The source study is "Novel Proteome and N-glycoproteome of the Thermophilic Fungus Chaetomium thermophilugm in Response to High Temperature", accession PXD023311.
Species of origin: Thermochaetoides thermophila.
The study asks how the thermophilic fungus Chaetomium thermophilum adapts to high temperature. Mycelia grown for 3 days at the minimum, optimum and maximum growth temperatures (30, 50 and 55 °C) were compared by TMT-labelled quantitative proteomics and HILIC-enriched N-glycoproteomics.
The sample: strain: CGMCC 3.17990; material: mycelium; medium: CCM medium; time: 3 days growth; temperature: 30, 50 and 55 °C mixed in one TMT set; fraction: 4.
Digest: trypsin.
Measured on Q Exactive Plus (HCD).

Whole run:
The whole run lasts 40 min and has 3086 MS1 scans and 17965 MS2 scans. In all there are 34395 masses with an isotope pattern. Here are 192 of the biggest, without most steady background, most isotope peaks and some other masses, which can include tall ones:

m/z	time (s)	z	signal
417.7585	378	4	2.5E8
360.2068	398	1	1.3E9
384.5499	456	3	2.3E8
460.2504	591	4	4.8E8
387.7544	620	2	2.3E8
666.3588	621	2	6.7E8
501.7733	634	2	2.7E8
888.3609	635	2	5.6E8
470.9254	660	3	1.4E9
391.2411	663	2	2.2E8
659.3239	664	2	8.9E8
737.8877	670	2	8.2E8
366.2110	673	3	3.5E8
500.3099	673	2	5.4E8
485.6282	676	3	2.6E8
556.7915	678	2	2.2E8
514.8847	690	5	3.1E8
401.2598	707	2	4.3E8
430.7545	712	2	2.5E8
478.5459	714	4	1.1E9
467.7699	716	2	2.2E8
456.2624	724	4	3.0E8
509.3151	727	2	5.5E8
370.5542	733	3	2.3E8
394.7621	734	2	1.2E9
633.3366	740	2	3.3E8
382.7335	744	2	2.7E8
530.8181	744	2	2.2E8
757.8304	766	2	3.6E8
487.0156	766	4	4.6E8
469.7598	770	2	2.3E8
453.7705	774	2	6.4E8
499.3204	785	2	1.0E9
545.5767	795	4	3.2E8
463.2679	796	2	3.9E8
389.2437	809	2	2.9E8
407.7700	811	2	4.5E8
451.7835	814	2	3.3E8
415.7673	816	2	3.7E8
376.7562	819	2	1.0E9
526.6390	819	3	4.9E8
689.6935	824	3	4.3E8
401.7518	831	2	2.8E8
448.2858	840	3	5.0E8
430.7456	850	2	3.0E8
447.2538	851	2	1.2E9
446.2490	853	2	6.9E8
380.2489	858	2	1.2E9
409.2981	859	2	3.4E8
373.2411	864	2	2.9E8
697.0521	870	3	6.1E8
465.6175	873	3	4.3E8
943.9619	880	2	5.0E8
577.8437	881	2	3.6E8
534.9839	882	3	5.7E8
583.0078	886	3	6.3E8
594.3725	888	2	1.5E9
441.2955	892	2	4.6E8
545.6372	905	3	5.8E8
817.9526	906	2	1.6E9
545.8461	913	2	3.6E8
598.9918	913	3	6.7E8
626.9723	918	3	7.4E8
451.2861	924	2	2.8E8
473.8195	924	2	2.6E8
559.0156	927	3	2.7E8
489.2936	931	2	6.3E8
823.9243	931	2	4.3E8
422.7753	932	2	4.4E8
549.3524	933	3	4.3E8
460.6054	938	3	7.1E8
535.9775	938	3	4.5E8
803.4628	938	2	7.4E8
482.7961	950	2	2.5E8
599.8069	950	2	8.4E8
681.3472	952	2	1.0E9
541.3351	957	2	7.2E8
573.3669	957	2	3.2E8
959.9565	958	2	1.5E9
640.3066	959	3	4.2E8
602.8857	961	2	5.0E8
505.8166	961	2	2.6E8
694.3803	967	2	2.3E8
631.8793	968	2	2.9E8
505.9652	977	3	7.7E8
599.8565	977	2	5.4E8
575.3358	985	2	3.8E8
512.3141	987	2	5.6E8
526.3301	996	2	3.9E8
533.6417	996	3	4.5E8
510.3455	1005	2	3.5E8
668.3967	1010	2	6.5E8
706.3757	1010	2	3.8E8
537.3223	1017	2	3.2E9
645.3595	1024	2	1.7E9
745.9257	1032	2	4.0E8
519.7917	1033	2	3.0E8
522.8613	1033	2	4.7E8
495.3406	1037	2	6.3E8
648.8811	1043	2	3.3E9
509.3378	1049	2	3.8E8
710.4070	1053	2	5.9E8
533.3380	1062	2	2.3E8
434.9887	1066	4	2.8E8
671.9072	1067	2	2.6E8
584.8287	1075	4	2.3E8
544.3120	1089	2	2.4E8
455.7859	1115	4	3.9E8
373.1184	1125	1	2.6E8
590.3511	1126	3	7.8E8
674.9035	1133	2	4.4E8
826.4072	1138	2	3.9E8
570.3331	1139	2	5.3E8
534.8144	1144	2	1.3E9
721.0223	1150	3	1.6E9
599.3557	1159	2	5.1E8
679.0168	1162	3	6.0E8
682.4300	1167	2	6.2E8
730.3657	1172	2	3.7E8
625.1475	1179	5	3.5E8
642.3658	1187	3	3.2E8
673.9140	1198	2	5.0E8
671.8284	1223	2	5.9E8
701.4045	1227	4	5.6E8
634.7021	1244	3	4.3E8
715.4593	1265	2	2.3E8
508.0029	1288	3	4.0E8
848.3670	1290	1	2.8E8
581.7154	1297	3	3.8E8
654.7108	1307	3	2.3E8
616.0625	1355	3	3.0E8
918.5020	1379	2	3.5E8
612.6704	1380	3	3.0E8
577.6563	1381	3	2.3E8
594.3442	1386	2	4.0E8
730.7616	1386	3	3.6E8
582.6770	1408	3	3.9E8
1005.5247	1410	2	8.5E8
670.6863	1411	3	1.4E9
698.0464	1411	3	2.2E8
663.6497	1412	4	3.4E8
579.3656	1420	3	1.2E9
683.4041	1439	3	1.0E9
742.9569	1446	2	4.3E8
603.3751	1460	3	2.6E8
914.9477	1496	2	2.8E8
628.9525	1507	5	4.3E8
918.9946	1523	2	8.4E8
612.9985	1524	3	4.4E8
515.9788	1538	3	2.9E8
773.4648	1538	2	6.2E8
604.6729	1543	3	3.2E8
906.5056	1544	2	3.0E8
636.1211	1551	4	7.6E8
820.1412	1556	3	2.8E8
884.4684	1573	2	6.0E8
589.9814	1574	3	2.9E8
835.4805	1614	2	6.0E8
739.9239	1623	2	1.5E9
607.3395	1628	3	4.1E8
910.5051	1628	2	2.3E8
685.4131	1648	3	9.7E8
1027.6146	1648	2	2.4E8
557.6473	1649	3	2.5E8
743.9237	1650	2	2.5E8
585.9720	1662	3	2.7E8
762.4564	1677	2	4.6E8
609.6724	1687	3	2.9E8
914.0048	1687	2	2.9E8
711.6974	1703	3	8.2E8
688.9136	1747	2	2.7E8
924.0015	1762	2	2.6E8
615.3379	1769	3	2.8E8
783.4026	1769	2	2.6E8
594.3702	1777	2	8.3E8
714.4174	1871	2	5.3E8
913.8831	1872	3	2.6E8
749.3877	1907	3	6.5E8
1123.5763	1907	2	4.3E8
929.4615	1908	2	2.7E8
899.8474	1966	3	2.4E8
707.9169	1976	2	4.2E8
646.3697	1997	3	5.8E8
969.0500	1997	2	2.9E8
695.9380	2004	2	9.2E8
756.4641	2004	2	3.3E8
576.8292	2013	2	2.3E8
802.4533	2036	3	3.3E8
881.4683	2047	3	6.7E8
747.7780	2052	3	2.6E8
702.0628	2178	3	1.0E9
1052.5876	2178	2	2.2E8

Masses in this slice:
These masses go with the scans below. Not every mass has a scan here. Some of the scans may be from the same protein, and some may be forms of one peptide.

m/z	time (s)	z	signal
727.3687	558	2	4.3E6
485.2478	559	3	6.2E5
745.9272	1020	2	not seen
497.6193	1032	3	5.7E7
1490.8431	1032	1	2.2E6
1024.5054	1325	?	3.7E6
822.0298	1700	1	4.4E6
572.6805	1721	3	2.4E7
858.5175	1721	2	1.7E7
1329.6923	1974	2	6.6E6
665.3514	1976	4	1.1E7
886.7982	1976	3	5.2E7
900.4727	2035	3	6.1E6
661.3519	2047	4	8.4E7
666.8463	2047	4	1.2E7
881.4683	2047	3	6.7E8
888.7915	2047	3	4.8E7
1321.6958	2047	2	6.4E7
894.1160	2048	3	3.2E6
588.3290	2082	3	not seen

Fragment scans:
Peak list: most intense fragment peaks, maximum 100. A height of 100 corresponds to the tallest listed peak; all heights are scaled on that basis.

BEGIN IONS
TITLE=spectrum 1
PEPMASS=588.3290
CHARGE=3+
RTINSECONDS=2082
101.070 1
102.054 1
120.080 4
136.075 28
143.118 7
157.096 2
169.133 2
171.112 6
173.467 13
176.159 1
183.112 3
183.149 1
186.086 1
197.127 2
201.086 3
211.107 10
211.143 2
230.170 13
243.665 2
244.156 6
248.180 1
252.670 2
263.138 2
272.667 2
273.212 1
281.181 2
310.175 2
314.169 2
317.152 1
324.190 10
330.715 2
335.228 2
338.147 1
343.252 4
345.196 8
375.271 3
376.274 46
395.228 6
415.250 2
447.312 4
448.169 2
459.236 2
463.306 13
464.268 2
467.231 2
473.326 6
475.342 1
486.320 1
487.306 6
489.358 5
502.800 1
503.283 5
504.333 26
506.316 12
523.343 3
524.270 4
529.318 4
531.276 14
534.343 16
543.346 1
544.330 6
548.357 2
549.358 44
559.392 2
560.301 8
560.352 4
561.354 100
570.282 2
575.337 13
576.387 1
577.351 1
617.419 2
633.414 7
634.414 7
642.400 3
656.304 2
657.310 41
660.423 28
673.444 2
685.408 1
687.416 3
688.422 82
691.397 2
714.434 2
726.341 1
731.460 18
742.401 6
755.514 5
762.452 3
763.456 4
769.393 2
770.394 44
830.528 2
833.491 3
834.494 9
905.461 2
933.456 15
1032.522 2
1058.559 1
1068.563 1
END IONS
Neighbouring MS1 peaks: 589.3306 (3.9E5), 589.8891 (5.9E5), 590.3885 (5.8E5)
Assigned peaks:
101.07	immonium Q
136.08	immonium Y
143.12	internal VA-CO
157.10	internal VG
171.11	internal VA
186.09	internal GQ
230.17	whole tag
244.16	y2-NH3++
252.67	y2++
263.14	internal YV
272.67	y3-NH3++
281.18	y3++
330.72	y4++
343.25	b1
376.27	y1
486.32	y2-H2O
487.31	y2-NH3
504.33	y2
506.32	b2
543.35	y3-H2O
544.33	y3-NH3
561.35	y3
657.31	b3
660.42	y4
714.43	y5-NH3
731.46	y5
742.40	a4
770.39	b4
830.53	y6
905.46	a5
933.46	b5
1032.52	b6
Best hit: (tmt)-LYC(triox)IYVAVGQK(tmt)
ID confidence: 90%

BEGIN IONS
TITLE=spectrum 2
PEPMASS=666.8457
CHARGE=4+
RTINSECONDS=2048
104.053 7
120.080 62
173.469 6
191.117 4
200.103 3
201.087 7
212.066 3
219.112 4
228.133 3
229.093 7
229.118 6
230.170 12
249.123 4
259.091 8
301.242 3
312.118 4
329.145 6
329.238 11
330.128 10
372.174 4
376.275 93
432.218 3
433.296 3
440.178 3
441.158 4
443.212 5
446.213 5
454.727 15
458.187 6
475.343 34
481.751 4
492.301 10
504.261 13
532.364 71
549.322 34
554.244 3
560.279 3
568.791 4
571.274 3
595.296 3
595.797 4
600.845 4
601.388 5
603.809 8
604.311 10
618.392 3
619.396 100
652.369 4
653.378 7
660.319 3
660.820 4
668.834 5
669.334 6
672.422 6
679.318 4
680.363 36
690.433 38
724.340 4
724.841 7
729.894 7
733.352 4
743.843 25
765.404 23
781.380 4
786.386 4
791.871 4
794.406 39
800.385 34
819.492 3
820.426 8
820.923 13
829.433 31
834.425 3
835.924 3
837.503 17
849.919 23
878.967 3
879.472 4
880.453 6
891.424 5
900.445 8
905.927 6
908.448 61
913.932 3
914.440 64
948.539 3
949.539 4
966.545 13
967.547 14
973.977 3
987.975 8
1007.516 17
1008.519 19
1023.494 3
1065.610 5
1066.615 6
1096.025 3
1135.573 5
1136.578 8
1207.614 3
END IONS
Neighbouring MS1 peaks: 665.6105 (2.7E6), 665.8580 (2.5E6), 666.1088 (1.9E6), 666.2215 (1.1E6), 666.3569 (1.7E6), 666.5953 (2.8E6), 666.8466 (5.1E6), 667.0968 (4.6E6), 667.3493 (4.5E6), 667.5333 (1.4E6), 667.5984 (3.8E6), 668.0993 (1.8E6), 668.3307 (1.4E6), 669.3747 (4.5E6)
Assigned peaks:
104.05	immonium M
120.08	immonium F
191.12	internal FA-CO
200.10	internal QA
219.11	internal FA
228.13	internal VQ
229.09	internal NN
229.12	internal VE
230.17	whole tag
301.24	a1
329.24	b1
376.28	y1
475.34	y2
492.30	b2
532.36	y3
549.32	b3
601.39	y4-H2O
619.40	y4
652.37	a4
672.42	y5-H2O
680.36	b4
690.43	y5
765.40	y12++
794.41	b5
819.49	y6-H2O
820.43	y13-H2O++
820.92	y13-NH3++
829.43	y13++
837.50	y6
878.97	y14++
879.47	y14++ isotope
880.45	a6
891.42	b6-NH3
908.45	b6
948.54	y7-H2O
949.54	y7-H2O isotope
966.55	y7
967.55	y7 isotope
1007.52	b7
1008.52	b7 isotope
1065.61	y8
1135.57	b8
Best hit: (tmt)-VYGMNNVQAEELVEFASGVK(tmt) with a sodium ion in place of a proton (+21.982 Da) (unlocalised)
ID confidence: 90%

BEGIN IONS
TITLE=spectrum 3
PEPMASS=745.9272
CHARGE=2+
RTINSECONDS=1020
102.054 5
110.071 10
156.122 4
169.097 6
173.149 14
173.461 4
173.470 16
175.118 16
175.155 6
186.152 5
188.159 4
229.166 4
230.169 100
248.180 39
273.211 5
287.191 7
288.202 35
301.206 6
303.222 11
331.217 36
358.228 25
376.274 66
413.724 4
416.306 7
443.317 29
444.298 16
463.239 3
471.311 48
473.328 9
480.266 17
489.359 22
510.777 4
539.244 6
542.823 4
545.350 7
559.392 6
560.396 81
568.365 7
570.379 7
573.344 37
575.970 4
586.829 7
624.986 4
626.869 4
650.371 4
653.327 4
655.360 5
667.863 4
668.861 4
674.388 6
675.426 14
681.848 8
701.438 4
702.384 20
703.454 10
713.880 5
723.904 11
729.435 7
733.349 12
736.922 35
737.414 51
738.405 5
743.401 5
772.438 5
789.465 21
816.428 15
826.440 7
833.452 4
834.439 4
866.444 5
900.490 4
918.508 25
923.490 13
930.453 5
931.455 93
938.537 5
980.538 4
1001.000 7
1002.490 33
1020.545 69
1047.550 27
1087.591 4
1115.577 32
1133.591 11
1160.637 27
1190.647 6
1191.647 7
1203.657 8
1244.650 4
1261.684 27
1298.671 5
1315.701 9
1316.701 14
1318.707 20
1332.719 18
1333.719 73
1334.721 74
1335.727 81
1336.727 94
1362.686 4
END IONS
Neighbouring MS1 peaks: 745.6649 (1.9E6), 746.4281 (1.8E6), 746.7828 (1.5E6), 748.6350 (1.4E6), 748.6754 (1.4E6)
Assigned peaks:
102.05	immonium E
230.17	whole tag
303.22	a1
331.22	b1
376.27	y1
416.31	a2
444.30	b2
489.36	y2
545.35	a3
560.40	y3
573.34	b3
674.39	a4
675.43	y4
702.38	b4
736.92	precursor-H2O++
737.41	precursor-NH3++
772.44	y5-NH3
789.47	y5
816.43	b5
900.49	y6-H2O
918.51	y6
931.46	b6
1002.49	b7
1047.55	y7
1115.58	b8
1160.64	y8
Best hit: (tmt)-TLEENDALK(tmt)
ID confidence: 99%

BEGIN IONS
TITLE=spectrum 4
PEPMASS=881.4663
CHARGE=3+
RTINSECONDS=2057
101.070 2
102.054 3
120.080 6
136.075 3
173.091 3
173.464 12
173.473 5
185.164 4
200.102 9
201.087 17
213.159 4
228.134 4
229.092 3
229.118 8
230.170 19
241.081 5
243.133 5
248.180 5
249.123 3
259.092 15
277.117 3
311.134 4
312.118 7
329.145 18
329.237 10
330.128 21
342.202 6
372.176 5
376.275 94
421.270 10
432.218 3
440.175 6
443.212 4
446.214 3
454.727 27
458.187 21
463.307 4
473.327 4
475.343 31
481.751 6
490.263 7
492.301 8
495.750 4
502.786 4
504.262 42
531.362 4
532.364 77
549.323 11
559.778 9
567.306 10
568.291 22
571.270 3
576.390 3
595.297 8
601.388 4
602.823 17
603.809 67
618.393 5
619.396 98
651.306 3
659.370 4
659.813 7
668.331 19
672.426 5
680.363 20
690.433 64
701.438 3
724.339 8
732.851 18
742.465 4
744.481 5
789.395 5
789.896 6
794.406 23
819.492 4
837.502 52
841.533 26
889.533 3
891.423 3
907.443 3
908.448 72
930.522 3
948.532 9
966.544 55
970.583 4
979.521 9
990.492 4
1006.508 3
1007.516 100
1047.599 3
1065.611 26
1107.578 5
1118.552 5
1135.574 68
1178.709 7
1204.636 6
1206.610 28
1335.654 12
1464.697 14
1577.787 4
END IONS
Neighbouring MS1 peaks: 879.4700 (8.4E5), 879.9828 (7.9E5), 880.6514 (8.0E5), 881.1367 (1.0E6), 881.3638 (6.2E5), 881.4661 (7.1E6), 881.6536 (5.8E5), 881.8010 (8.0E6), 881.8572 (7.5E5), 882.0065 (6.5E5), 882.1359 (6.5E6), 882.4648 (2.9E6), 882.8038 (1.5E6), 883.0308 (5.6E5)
Compared with scan 2, this peptide measures about 21.98 Da lighter. Recurring here: that scan's y1, y2, y3, y4, y5, y6, y7 and y8.
Assigned peaks:
101.07	immonium Q
102.05	immonium E
120.08	immonium F
136.08	immonium Y
173.09	internal AE-CO
185.16	internal LV-CO
200.10	internal QA
201.09	internal AE
213.16	internal LV
228.13	internal VQ
229.09	internal NN
229.12	internal VE
230.17	whole tag
241.08	internal EE-H2O
243.13	internal EL
249.12	internal EF-CO
259.09	internal EE
277.12	internal EF
311.13	internal QAE-H2O
312.12	internal AEE-H2O
329.15	internal QAE
329.24	b1
330.13	internal AEE
342.20	internal ELV
372.18	internal EEL
376.28	y1
443.21	internal AEEL
458.19	internal QAEE
475.34	y2
492.30	b2
532.36	y3
549.32	b3
601.39	y4-H2O
619.40	y4
672.43	y5-H2O
680.36	b4
690.43	y5
794.41	b5
819.49	y6-H2O
837.50	y6
891.42	b6-NH3
908.45	b6
948.53	y7-H2O
966.54	y7
979.52	a7
990.49	b7-NH3
1007.52	b7
1047.60	y8-H2O
1065.61	y8
1107.58	a8
1118.55	b8-NH3
1135.57	b8
1206.61	b9
1335.65	b10
1464.70	b11
1577.79	b12
Best hit: (tmt)-VYGMNNVQAEELVEFASGVK(tmt)
ID confidence: 99%

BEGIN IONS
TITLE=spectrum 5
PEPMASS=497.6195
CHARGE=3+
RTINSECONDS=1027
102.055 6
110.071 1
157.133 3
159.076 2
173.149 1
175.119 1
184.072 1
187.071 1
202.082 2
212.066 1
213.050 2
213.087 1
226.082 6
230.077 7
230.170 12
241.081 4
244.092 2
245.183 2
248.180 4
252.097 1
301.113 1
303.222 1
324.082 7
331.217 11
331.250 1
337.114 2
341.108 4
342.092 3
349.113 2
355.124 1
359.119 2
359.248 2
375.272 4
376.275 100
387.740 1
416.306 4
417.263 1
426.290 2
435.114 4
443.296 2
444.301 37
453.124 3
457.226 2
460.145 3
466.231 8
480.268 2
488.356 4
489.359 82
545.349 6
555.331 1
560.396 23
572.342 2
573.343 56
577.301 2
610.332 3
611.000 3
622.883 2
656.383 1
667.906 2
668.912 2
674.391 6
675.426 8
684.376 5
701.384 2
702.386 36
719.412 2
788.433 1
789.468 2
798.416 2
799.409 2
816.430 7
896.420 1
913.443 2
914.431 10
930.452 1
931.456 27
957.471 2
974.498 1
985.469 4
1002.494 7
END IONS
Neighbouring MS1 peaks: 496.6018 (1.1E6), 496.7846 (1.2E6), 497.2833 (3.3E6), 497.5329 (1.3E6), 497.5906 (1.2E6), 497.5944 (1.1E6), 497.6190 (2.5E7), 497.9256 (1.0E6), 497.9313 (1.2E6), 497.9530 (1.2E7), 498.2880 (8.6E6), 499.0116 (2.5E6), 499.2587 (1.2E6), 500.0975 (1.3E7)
The same neutral mass as scan 3, in a different charge state and at about the same time. The peaks in common include scan 3's b5, b6, b7, y1, y2, y3, y4 and y5.
Assigned peaks:
102.06	immonium E
159.08	internal DA-CO
187.07	internal DA
202.08	internal ND-CO
226.08	internal EN-H2O
230.08	internal ND
230.17	whole tag
244.09	internal EN
245.18	y2++
301.11	internal NDA
303.22	a1
331.22	b1
341.11	internal END-H2O
359.12	internal END
359.25	y1-NH3
376.28	y1
416.31	a2
426.29	b2-H2O
444.30	b2
489.36	y2
545.35	a3
555.33	b3-H2O
560.40	y3
573.34	b3
674.39	a4
675.43	y4
684.38	b4-H2O
702.39	b4
788.43	a5
789.47	y5
798.42	b5-H2O
799.41	b5-NH3
816.43	b5
913.44	b6-H2O
914.43	b6-NH3
931.46	b6
974.50	a7
985.47	b7-NH3
1002.49	b7
Best hit: (tmt)-TLEENDALK(tmt)
ID confidence: 99%

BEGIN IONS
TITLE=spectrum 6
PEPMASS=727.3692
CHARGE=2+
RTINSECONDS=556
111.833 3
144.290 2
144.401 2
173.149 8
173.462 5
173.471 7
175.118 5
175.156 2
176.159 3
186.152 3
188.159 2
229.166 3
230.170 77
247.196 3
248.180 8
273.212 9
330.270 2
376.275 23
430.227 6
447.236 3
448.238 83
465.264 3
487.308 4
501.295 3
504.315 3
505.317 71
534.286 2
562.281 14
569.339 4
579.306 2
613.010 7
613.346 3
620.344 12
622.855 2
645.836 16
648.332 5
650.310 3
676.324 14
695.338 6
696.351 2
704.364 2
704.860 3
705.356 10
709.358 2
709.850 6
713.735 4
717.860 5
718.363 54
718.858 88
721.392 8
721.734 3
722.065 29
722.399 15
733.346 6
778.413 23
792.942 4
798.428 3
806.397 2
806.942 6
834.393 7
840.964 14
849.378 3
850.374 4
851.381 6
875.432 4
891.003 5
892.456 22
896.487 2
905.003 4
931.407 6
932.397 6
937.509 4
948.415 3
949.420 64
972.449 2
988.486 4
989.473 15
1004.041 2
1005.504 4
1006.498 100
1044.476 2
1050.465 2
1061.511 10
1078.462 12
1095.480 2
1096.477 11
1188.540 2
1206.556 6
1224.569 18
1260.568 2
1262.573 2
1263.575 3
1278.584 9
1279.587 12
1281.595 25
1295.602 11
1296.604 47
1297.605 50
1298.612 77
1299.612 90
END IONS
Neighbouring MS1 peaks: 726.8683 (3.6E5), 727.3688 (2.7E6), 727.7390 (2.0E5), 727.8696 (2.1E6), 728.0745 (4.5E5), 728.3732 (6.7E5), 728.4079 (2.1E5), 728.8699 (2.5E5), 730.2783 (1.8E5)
Assigned peaks:
230.17	whole tag
376.28	y1
448.24	b1
487.31	y2-H2O
505.32	y2
534.29	a2
562.28	b2
620.34	y3
648.33	a3
676.32	b3
704.36	y4-NH3
718.36	precursor-H2O++
718.86	precursor-NH3++
721.39	y4
733.35	b4
778.41	y5
806.40	a5
834.39	b5
875.43	y6-NH3
892.46	y6
931.41	b6-H2O
932.40	b6-NH3
949.42	b6
988.49	y7-H2O
989.47	y7-NH3
1006.50	y7
1050.47	a7
1078.46	b7
Best hit: (tmt)-W(diox)NNGTDEK(tmt)
ID confidence: 90%

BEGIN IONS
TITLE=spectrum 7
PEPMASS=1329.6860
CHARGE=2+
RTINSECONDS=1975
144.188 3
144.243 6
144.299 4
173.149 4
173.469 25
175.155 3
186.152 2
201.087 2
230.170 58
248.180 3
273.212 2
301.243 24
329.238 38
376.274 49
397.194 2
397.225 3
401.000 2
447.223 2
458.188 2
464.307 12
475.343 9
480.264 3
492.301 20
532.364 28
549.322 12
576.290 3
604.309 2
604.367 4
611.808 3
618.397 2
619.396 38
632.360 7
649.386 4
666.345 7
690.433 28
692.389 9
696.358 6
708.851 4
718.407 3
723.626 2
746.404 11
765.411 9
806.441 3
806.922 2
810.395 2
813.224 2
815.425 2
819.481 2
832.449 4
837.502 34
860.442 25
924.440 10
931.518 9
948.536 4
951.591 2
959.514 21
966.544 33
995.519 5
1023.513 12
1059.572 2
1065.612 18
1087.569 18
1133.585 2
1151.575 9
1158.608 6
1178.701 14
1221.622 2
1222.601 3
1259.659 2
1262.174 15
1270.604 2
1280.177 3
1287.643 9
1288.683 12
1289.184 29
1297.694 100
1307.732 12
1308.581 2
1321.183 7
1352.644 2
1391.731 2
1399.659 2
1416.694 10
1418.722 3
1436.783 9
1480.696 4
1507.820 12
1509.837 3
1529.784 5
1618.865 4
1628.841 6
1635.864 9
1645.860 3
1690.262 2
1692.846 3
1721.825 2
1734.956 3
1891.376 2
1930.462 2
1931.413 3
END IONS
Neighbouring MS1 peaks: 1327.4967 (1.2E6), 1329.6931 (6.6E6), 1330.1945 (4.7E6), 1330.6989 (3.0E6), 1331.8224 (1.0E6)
Against scan 4, this peptide measures about 15.98 Da heavier. Shared peaks include scan 4's y1, y2, y3, y4, y5, y6, y7 and y8. Shifted by that mass: that scan's b4 to 696.36, b5 to 810.40, b6 to 924.44, b7 to 1023.51, b8 to 1151.58.
Assigned peaks:
201.09	internal AE
230.17	whole tag
301.24	a1
329.24	b1
376.27	y1
447.22	internal VEFA
458.19	internal QAEE
464.31	a2
475.34	y2
492.30	b2
532.36	y3
549.32	b3
619.40	y4
632.36	b4-CH4SO
690.43	y5
696.36	b4
746.40	b5-CH4SO
810.40	b5
819.48	y6-H2O
837.50	y6
860.44	b6-CH4SO
924.44	b6
948.54	y7-H2O
959.51	b7-CH4SO
966.54	y7
995.52	a7
1023.51	b7
1065.61	y8
1087.57	b8-CH4SO
1151.58	b8
1158.61	b9-CH4SO
1178.70	y9
1222.60	b9
1287.64	b10-CH4SO
1297.69	precursor-CH4SO++
1307.73	y10
1321.18	precursor-NH3++
1416.69	b11-CH4SO
1436.78	y11
1480.70	b11
1507.82	y12
1529.78	b12-CH4SO
1618.87	y13-NH3
1628.84	b13-CH4SO
1635.86	y13
1692.85	b13
1734.96	y14
Best hit: (tmt)-VYGM(ox)NNVQAEELVEFASGVK(tmt)
ID confidence: 90%

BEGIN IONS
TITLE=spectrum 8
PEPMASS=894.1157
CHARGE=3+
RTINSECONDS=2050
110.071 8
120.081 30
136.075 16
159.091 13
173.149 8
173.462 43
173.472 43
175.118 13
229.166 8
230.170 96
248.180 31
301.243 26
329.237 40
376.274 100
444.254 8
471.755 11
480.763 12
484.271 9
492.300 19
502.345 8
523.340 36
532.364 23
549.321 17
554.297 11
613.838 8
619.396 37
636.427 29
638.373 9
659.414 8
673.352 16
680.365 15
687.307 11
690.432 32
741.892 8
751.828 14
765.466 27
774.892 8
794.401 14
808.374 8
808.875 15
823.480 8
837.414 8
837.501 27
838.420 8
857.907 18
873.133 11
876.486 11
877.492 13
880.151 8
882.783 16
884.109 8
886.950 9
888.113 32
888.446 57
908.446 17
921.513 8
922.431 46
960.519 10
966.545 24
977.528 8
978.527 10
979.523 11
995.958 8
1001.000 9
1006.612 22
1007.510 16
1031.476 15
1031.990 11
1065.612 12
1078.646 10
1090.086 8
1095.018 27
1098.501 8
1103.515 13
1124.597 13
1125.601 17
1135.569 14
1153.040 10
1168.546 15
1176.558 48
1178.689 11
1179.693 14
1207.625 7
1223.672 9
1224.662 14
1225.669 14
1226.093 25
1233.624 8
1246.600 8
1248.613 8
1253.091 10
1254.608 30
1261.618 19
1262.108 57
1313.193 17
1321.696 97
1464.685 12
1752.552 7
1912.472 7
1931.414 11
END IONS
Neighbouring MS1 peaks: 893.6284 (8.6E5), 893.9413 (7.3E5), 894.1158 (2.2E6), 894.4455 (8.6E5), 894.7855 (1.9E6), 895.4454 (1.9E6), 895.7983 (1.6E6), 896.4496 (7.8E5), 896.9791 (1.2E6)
Relative to scan 4, the neutral mass is about 37.95 Da heavier. Recurring here: that scan's b8, y1, y3, y4, y5, y6, y7 and y8.
Assigned peaks:
120.08	immonium F
136.08	immonium Y
230.17	whole tag
301.24	a1
329.24	b1
376.27	y1
492.30	b2
532.36	y3
549.32	b3
619.40	y4
680.37	b4
690.43	y5
794.40	b5
837.41	y13++
837.50	y6
886.95	y14++
888.11	precursor-H2O+++
888.45	precursor-NH3+++
908.45	b6
966.55	y7
979.52	a7
1001.00	y16++
1007.51	b7
1065.61	y8
1095.02	y18++
1135.57	b8
1176.56	y19++
1178.69	y9
1179.69	y9 isotope
Best hit: (tmt)-VYGMNNVQAEELVEFASGVK(tmt) + a calcium ion in place of two protons (+37.947 Da) (site open)
ID confidence: 90%

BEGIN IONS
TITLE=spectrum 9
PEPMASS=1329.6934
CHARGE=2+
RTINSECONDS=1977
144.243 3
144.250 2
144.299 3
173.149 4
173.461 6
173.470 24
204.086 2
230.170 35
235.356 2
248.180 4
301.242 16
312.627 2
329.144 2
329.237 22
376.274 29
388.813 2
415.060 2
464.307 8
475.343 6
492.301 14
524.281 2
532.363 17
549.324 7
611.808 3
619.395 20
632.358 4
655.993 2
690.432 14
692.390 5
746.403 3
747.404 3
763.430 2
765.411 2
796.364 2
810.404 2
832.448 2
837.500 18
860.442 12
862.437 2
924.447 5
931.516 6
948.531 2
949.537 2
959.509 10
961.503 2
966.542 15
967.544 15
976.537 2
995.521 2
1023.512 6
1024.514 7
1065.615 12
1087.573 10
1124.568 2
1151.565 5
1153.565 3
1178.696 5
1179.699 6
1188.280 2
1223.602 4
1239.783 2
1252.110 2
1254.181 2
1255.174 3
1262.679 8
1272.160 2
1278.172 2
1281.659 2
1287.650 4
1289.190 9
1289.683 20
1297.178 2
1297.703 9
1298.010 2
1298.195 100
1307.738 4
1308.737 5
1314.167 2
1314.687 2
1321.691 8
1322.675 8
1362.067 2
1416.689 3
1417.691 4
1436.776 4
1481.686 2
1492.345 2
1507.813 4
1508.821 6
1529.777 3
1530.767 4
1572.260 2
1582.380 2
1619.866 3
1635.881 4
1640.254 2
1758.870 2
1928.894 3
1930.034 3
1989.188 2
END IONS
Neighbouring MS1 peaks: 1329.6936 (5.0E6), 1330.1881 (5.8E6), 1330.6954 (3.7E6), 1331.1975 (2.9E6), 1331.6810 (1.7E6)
The same precursor as scan 7 and at about the same time. Shared peaks include that scan's y6, y7, y8, y9, y10, y11, y12 and y13.
Assigned peaks:
230.17	whole tag
301.24	a1
329.14	internal QAE
329.24	b1
376.27	y1
464.31	a2
475.34	y2
492.30	b2
532.36	y3
549.32	b3
619.40	y4
632.36	b4-CH4SO
690.43	y5
746.40	b5-CH4SO
810.40	b5
837.50	y6
860.44	b6-CH4SO
924.45	b6
948.53	y7-H2O
949.54	y7-H2O isotope
959.51	b7-CH4SO
966.54	y7
967.54	y7 isotope
995.52	a7
1023.51	b7
1024.51	b7 isotope
1065.62	y8
1087.57	b8-CH4SO
1151.57	b8
1178.70	y9
1179.70	y9 isotope
1287.65	b10-CH4SO
1307.74	y10
1308.74	y10 isotope
1416.69	b11-CH4SO
1417.69	b11-CH4SO isotope
1436.78	y11
1507.81	y12
1508.82	y12 isotope
1529.78	b12-CH4SO
1635.88	y13
Best hit: (tmt)-VYGM(ox)NNVQAEELVEFASGVK(tmt)
ID confidence: 99%

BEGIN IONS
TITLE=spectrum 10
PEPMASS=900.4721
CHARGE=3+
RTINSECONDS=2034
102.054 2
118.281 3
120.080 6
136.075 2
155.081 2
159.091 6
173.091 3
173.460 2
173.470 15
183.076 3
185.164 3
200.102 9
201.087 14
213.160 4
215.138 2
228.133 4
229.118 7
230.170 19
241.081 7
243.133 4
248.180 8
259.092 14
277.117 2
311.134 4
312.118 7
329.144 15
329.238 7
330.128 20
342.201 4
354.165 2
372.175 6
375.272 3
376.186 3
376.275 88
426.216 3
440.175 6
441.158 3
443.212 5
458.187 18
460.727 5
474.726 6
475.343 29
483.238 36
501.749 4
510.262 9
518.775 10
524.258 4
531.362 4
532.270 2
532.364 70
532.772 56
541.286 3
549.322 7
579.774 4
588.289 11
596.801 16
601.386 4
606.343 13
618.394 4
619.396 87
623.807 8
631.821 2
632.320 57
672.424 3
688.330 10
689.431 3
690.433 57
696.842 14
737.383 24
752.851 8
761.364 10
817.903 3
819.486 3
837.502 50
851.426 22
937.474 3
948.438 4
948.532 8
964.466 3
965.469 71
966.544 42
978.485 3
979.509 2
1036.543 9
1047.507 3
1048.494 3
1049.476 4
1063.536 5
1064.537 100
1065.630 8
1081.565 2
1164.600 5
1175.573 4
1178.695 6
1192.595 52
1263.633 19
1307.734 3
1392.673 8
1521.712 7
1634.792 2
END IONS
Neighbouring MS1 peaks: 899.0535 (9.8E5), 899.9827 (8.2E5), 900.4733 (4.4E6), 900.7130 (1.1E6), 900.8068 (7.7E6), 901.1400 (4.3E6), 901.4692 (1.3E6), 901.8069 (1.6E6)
Assigned peaks:
102.05	immonium E
120.08	immonium F
136.08	immonium Y
173.09	internal AE-CO
183.08	internal AE-H2O
185.16	internal LV-CO
200.10	internal QA
201.09	internal AE
213.16	internal LV
215.14	internal EL-CO
228.13	internal VQ
229.12	internal VE
230.17	whole tag
241.08	internal EE-H2O
243.13	internal EL
259.09	internal EE
277.12	internal EF
311.13	internal QAE-H2O
312.12	internal AEE-H2O
329.14	internal QAE
329.24	b1
330.13	internal AEE
342.20	internal ELV
354.17	internal EEL-H2O
372.18	internal EEL
376.19	internal VEF
376.28	y1
443.21	internal AEEL
458.19	internal QAEE
475.34	y2
532.36	y3
549.32	b3
601.39	y4-H2O
619.40	y4
672.42	y5-H2O
690.43	y5
737.38	b4
819.49	y6-H2O
837.50	y6
851.43	b5
937.47	a6
948.44	b6-NH3
948.53	y7-H2O
965.47	b6
966.54	y7
1036.54	a7
1047.51	b7-NH3
1064.54	b7
1164.60	a8
1175.57	b8-NH3
1178.70	y9
1192.60	b8
1263.63	b9
1307.73	y10
1392.67	b10
1521.71	b11
1634.79	b12
Best hit: (tmt)-VYGM(cam)NNVQAEELVEFASGVK(tmt)
ID confidence: 40%

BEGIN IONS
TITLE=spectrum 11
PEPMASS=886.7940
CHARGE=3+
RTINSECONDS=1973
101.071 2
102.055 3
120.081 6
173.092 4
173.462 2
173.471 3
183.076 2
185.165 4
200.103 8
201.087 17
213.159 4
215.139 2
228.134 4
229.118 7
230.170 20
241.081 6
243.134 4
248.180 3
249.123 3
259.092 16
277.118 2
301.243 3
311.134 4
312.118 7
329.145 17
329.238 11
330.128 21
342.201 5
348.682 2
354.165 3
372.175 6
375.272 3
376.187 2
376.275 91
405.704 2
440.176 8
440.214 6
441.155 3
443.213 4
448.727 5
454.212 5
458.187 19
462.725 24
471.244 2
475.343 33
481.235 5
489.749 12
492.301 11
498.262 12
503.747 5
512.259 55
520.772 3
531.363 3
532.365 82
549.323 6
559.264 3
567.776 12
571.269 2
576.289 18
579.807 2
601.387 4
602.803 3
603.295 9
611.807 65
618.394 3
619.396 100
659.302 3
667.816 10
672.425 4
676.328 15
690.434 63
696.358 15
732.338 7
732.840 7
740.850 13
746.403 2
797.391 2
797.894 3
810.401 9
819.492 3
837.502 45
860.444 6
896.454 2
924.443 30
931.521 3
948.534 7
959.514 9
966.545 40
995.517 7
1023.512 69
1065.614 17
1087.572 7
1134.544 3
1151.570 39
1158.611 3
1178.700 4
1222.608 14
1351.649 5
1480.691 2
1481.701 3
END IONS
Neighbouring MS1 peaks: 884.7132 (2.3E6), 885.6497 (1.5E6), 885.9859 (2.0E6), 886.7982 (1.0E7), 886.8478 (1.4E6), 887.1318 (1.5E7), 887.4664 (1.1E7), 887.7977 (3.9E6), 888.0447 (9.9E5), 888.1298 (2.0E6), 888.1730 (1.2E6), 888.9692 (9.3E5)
Same neutral mass as scan 7, in a different charge state and at about the same time. Shared peaks include that scan's y2, y3, y4, y5, y6, y7, y8 and y9.
Assigned peaks:
101.07	immonium Q
102.06	immonium E
120.08	immonium F
173.09	internal AE-CO
183.08	internal AE-H2O
185.17	internal LV-CO
200.10	internal QA
201.09	internal AE
213.16	internal LV
215.14	internal EL-CO
228.13	internal VQ
229.12	internal VE
230.17	whole tag
241.08	internal EE-H2O
243.13	internal EL
249.12	internal EF-CO
259.09	internal EE
277.12	internal EF
301.24	a1
311.13	internal QAE-H2O
312.12	internal AEE-H2O
329.15	internal QAE
329.24	b1
330.13	internal AEE
342.20	internal ELV
354.17	internal EEL-H2O
372.18	internal EEL
376.19	internal VEF
376.28	y1
443.21	internal AEEL
458.19	internal QAEE
471.24	internal EELV
475.34	y2
492.30	b2
532.37	y3
549.32	b3
601.39	y4-H2O
619.40	y4
672.43	y5-H2O
690.43	y5
696.36	b4
746.40	b5-CH4SO
810.40	b5
819.49	y6-H2O
837.50	y6
860.44	b6-CH4SO
896.45	a6
924.44	b6
948.53	y7-H2O
959.51	b7-CH4SO
966.55	y7
995.52	a7
1023.51	b7
1065.61	y8
1087.57	b8-CH4SO
1134.54	b8-NH3
1151.57	b8
1158.61	b9-CH4SO
1178.70	y9
1222.61	b9
1351.65	b10
1480.69	b11
1481.70	b11 isotope
Best hit: (tmt)-VYGM(ox)NNVQAEELVEFASGVK(tmt)
ID confidence: 99%

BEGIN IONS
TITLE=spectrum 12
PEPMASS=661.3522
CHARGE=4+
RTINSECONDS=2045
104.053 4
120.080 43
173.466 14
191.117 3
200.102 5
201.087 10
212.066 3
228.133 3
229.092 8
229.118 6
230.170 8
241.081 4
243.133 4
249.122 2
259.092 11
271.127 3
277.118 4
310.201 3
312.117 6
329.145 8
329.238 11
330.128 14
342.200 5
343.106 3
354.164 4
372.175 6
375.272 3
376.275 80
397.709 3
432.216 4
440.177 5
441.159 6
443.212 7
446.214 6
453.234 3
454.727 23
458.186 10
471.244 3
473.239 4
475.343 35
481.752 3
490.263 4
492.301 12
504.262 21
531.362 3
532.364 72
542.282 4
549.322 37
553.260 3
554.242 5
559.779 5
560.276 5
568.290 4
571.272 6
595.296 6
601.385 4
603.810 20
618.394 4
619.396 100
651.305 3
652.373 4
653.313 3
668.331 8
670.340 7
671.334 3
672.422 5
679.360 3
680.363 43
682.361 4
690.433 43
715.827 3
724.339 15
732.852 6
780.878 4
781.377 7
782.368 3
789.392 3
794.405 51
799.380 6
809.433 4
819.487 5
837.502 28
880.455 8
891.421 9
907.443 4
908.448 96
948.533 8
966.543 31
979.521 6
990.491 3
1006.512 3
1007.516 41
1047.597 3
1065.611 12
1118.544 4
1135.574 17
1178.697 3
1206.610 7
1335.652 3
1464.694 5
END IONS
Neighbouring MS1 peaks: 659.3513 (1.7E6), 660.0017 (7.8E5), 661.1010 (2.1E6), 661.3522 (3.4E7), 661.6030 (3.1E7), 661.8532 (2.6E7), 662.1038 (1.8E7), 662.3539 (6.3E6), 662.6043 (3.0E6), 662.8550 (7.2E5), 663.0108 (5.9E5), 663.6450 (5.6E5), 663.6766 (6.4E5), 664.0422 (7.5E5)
Same neutral mass as scan 4, in a different charge state and at about the same time. Recurring here: that scan's y1, y2, y3, y4, y5, y6, y7 and y8.
Assigned peaks:
104.05	immonium M
120.08	immonium F
200.10	internal QA
201.09	internal AE
228.13	internal VQ
229.09	internal NN
229.12	internal VE
230.17	whole tag
241.08	internal EE-H2O
243.13	internal EL
249.12	internal EF-CO
259.09	internal EE
277.12	internal EF
310.20	y4++
312.12	internal AEE-H2O
329.15	internal QAE
329.24	b1
330.13	internal AEE
342.20	internal ELV
354.16	internal EEL-H2O
372.18	internal EEL
376.28	y1
443.21	internal AEEL
458.19	internal QAEE
471.24	internal EELV
475.34	y2
492.30	b2
532.36	y3
549.32	b3
601.39	y4-H2O
619.40	y4
672.42	y5-H2O
680.36	b4
690.43	y5
794.41	b5
809.43	y13-H2O++
819.49	y6-H2O
837.50	y6
880.46	a6
891.42	b6-NH3
908.45	b6
948.53	y7-H2O
966.54	y7
979.52	a7
990.49	b7-NH3
1007.52	b7
1047.60	y8-H2O
1065.61	y8
1118.54	b8-NH3
1135.57	b8
1178.70	y9
1206.61	b9
1335.65	b10
1464.69	b11
Best hit: (tmt)-VYGMNNVQAEELVEFASGVK(tmt)
ID confidence: 99%

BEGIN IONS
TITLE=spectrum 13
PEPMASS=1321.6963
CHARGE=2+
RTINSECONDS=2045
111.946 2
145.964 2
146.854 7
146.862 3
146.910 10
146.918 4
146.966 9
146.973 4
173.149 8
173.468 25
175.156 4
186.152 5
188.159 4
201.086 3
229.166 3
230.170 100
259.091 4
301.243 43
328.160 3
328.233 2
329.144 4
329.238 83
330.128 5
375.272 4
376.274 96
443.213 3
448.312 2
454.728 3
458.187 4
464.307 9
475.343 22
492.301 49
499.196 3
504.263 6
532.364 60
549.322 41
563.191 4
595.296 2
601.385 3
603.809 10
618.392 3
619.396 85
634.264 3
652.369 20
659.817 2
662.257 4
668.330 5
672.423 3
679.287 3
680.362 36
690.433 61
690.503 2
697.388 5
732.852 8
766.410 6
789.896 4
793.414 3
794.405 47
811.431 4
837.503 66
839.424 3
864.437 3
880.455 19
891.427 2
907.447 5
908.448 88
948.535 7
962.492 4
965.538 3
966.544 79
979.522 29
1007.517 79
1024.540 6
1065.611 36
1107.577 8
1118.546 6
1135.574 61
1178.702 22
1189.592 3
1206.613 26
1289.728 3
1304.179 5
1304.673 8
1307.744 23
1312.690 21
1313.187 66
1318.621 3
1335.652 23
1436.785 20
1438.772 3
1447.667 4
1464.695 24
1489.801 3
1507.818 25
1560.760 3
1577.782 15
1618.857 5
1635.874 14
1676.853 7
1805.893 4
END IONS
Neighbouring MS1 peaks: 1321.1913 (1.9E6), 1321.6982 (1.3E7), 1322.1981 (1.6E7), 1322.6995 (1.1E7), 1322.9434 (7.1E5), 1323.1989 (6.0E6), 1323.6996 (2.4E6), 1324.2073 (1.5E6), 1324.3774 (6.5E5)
The same neutral mass as scan 4, at another charge and at about the same time. Shared peaks include that scan's y1, y2, y3, y4, y5, y6, y7 and y8.
Assigned peaks:
201.09	internal AE
230.17	whole tag
259.09	internal EE
301.24	a1
328.16	internal NNV
329.14	internal QAE
329.24	b1
330.13	internal AEE
376.27	y1
443.21	internal AEEL
458.19	internal QAEE
464.31	a2
475.34	y2
492.30	b2
532.36	y3
549.32	b3
601.39	y4-H2O
619.40	y4
652.37	a4
672.42	y5-H2O
680.36	b4
690.43	y5
766.41	a5
794.41	b5
837.50	y6
880.46	a6
891.43	b6-NH3
908.45	b6
948.54	y7-H2O
966.54	y7
979.52	a7
1007.52	b7
1065.61	y8
1107.58	a8
1118.55	b8-NH3
1135.57	b8
1178.70	y9
1189.59	b9-NH3
1206.61	b9
1289.73	y10-H2O
1307.74	y10
1312.69	precursor-H2O++
1313.19	precursor-NH3++
1318.62	b10-NH3
1335.65	b10
1436.79	y11
1447.67	b11-NH3
1464.70	b11
1489.80	y12-H2O
1507.82	y12
1560.76	b12-NH3
1577.78	b12
1618.86	y13-NH3
1635.87	y13
1676.85	b13
1805.89	b14
Best hit: (tmt)-VYGMNNVQAEELVEFASGVK(tmt)
ID confidence: 99%

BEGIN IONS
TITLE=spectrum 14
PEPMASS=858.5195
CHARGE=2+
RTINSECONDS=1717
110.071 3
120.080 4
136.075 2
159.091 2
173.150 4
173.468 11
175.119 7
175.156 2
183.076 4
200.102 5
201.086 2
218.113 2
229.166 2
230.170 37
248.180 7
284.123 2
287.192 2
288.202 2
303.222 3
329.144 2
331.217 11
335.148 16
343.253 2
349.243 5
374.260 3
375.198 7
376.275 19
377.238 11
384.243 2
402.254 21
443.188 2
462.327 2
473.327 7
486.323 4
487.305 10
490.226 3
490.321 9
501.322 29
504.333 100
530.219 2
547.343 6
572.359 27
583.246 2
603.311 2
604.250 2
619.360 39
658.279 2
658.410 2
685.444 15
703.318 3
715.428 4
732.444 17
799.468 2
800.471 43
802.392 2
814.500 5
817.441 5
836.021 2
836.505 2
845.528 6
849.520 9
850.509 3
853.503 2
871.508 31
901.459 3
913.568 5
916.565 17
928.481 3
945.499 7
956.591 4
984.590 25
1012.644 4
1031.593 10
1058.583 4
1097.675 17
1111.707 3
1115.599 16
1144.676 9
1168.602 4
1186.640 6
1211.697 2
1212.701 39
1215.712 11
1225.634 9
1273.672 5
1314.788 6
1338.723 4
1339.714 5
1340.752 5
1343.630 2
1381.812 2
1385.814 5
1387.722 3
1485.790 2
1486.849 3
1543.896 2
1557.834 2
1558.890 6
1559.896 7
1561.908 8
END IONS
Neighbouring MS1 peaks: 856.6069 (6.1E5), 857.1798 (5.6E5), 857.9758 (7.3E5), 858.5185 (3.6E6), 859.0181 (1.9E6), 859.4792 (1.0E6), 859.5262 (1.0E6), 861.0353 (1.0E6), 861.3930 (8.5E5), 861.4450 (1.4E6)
Assigned peaks:
230.17	whole tag
303.22	a1
331.22	b1
374.26	a2
376.28	y1
384.24	b2-H2O
402.25	b2
473.33	a3
486.32	y2-H2O
487.31	y2-NH3
501.32	b3
504.33	y2
572.36	b4
619.36	y3
685.44	b5
732.44	y4
800.47	b6
845.53	y5
849.52	precursor-H2O++
853.50	b7-H2O
871.51	b7
916.57	y6
956.59	a8
984.59	b8
1031.59	y7
1097.68	b9
1144.68	y8
1212.70	b10
1215.71	y9
1314.79	y10
1340.75	b11
1385.81	y11
Best hit: (tmt)-TAVALDAILN(deam)QK(tmt)
ID confidence: 99%

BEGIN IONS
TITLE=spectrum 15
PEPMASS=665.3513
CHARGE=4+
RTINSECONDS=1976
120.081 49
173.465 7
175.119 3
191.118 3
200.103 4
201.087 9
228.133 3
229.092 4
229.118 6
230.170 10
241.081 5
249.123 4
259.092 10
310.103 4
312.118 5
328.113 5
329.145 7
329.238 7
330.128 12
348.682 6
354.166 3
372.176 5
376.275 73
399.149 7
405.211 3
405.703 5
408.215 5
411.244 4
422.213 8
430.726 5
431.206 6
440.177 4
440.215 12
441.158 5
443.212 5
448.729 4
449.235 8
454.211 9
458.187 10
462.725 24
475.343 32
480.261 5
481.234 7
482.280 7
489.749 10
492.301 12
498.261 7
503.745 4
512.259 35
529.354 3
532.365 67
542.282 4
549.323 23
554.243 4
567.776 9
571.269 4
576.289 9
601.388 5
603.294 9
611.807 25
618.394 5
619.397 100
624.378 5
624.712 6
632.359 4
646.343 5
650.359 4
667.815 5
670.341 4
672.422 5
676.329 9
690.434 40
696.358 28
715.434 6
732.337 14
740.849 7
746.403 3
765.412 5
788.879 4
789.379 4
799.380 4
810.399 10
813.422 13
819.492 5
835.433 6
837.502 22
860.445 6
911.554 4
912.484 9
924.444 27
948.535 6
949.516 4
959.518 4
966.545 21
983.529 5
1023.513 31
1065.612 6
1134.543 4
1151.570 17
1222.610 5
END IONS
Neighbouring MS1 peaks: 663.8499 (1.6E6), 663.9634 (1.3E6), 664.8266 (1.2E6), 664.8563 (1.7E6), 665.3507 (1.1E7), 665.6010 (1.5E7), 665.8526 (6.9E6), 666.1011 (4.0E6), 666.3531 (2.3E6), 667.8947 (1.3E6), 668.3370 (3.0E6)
Same neutral mass as scan 9, in a different charge state and at about the same time. Recurring here: that scan's y1, y2, y3, y4, y5, y6, y7 and y8.
Assigned peaks:
120.08	immonium F
200.10	internal QA
201.09	internal AE
228.13	internal VQ
229.09	internal NN
229.12	internal VE
230.17	whole tag
241.08	internal EE-H2O
259.09	internal EE
312.12	internal AEE-H2O
329.15	internal QAE
329.24	b1
330.13	internal AEE
354.17	internal EEL-H2O
372.18	internal EEL
376.28	y1
443.21	internal AEEL
458.19	internal QAEE
475.34	y2
492.30	b2
532.37	y3
549.32	b3
601.39	y4-H2O
619.40	y4
632.36	b4-CH4SO
672.42	y5-H2O
690.43	y5
696.36	b4
746.40	b5-CH4SO
810.40	b5
819.49	y6-H2O
837.50	y6
860.45	b6-CH4SO
924.44	b6
948.54	y7-H2O
949.52	y7-NH3
959.52	b7-CH4SO
966.55	y7
1023.51	b7
1065.61	y8
1134.54	b8-NH3
1151.57	b8
1222.61	b9
Best hit: (tmt)-VYGM(ox)NNVQAEELVEFASGVK(tmt)
ID confidence: 99%

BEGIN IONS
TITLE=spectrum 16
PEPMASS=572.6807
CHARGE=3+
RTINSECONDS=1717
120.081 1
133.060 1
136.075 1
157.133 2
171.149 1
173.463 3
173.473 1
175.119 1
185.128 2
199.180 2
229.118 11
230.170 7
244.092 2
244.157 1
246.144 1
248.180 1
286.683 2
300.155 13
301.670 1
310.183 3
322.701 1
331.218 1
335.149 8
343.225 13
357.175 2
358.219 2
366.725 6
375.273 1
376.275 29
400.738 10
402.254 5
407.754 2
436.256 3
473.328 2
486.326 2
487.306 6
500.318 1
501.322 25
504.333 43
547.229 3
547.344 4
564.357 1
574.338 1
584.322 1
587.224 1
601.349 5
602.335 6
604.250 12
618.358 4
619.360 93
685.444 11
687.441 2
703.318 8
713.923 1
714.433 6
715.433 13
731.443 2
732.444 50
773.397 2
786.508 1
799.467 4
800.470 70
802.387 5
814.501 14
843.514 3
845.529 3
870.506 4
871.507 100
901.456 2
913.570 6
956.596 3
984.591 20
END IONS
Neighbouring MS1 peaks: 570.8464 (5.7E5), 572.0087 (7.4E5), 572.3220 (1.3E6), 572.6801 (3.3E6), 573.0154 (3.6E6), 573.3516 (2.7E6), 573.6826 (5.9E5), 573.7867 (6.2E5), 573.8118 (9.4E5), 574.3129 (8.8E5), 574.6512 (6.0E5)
Same neutral mass as scan 14, at another charge and at about the same time. Recurring here: that scan's b6, b7, b8, y1, y2, y3, y4 and y5.
Assigned peaks:
157.13	internal AL-CO
185.13	internal AL
229.12	internal LD
230.17	whole tag
244.09	internal N(deam)Q
244.16	y2-NH3++
300.16	internal ALD
301.67	y3-NH3++
310.18	y3++
331.22	b1
357.18	internal LN(deam)Q
366.73	y4++
376.28	y1
402.25	b2
473.33	a3
486.33	y2-H2O
487.31	y2-NH3
501.32	b3
504.33	y2
601.35	y3-H2O
602.34	y3-NH3
619.36	y3
685.44	b5
714.43	y4-H2O
732.44	y4
800.47	b6
843.51	a7
845.53	y5
871.51	b7
956.60	a8
984.59	b8
Best hit: (tmt)-TAVALDAILN(deam)QK(tmt)
ID confidence: 99%

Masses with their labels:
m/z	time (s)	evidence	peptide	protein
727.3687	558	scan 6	(tmt)-W(diox)NNGTDEK(tmt)	ATP synthase subunit alpha (G0SHR7)
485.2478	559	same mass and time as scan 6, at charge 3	(tmt)-W(diox)NNGTDEK(tmt)	ATP synthase subunit alpha (G0SHR7)
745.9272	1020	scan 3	(tmt)-TLEENDALK(tmt)	ATP synthase subunit alpha (G0SHR7)
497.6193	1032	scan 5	(tmt)-TLEENDALK(tmt)	ATP synthase subunit alpha (G0SHR7)
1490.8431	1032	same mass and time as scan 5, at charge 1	(tmt)-TLEENDALK(tmt)	ATP synthase subunit alpha (G0SHR7)
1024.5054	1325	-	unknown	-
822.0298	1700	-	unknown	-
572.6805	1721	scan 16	(tmt)-TAVALDAILN(deam)QK(tmt)	ATP synthase subunit alpha (G0SHR7)
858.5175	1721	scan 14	(tmt)-TAVALDAILN(deam)QK(tmt)	ATP synthase subunit alpha (G0SHR7)
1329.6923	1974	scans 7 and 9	(tmt)-VYGM(ox)NNVQAEELVEFASGVK(tmt)	ATP synthase subunit alpha (G0SHR7)
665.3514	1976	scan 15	(tmt)-VYGM(ox)NNVQAEELVEFASGVK(tmt)	ATP synthase subunit alpha (G0SHR7)
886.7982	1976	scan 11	(tmt)-VYGM(ox)NNVQAEELVEFASGVK(tmt)	ATP synthase subunit alpha (G0SHR7)
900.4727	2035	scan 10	(tmt)-VYGM(cam)NNVQAEELVEFASGVK(tmt) (only a guess)	ATP synthase subunit alpha (G0SHR7), if the peptide is right
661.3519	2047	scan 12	(tmt)-VYGMNNVQAEELVEFASGVK(tmt)	ATP synthase subunit alpha (G0SHR7)
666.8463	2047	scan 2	(tmt)-VYGMNNVQAEELVEFASGVK(tmt) + a sodium ion in place of a proton (+21.982 Da) (site open)	ATP synthase subunit alpha (G0SHR7)
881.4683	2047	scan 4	(tmt)-VYGMNNVQAEELVEFASGVK(tmt)	ATP synthase subunit alpha (G0SHR7)
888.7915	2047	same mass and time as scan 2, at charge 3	(tmt)-VYGMNNVQAEELVEFASGVK(tmt) and a sodium ion in place of a proton (+21.982 Da), position not fixed by the fragments	ATP synthase subunit alpha (G0SHR7)
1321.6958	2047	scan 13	(tmt)-VYGMNNVQAEELVEFASGVK(tmt)	ATP synthase subunit alpha (G0SHR7)
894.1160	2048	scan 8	(tmt)-VYGMNNVQAEELVEFASGVK(tmt) + a calcium ion in place of two protons (+37.947 Da) (site open)	ATP synthase subunit alpha (G0SHR7)
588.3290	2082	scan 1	(tmt)-LYC(triox)IYVAVGQK(tmt)	ATP synthase subunit alpha (G0SHR7)

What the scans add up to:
- Scans 1, 2, 3, 4, 5, 6, 7, 8, 9, 11, 12, 13, 14, 15 and 16: 5 peptides of ATP synthase subunit alpha (CTHT_0073120, G0SHR7, Chaetomium thermophilum). These scans cover residues 82-101, 217-228, 230-237, 240-250 and 260-268 of its 552 residues. Scan 10 may belong here too.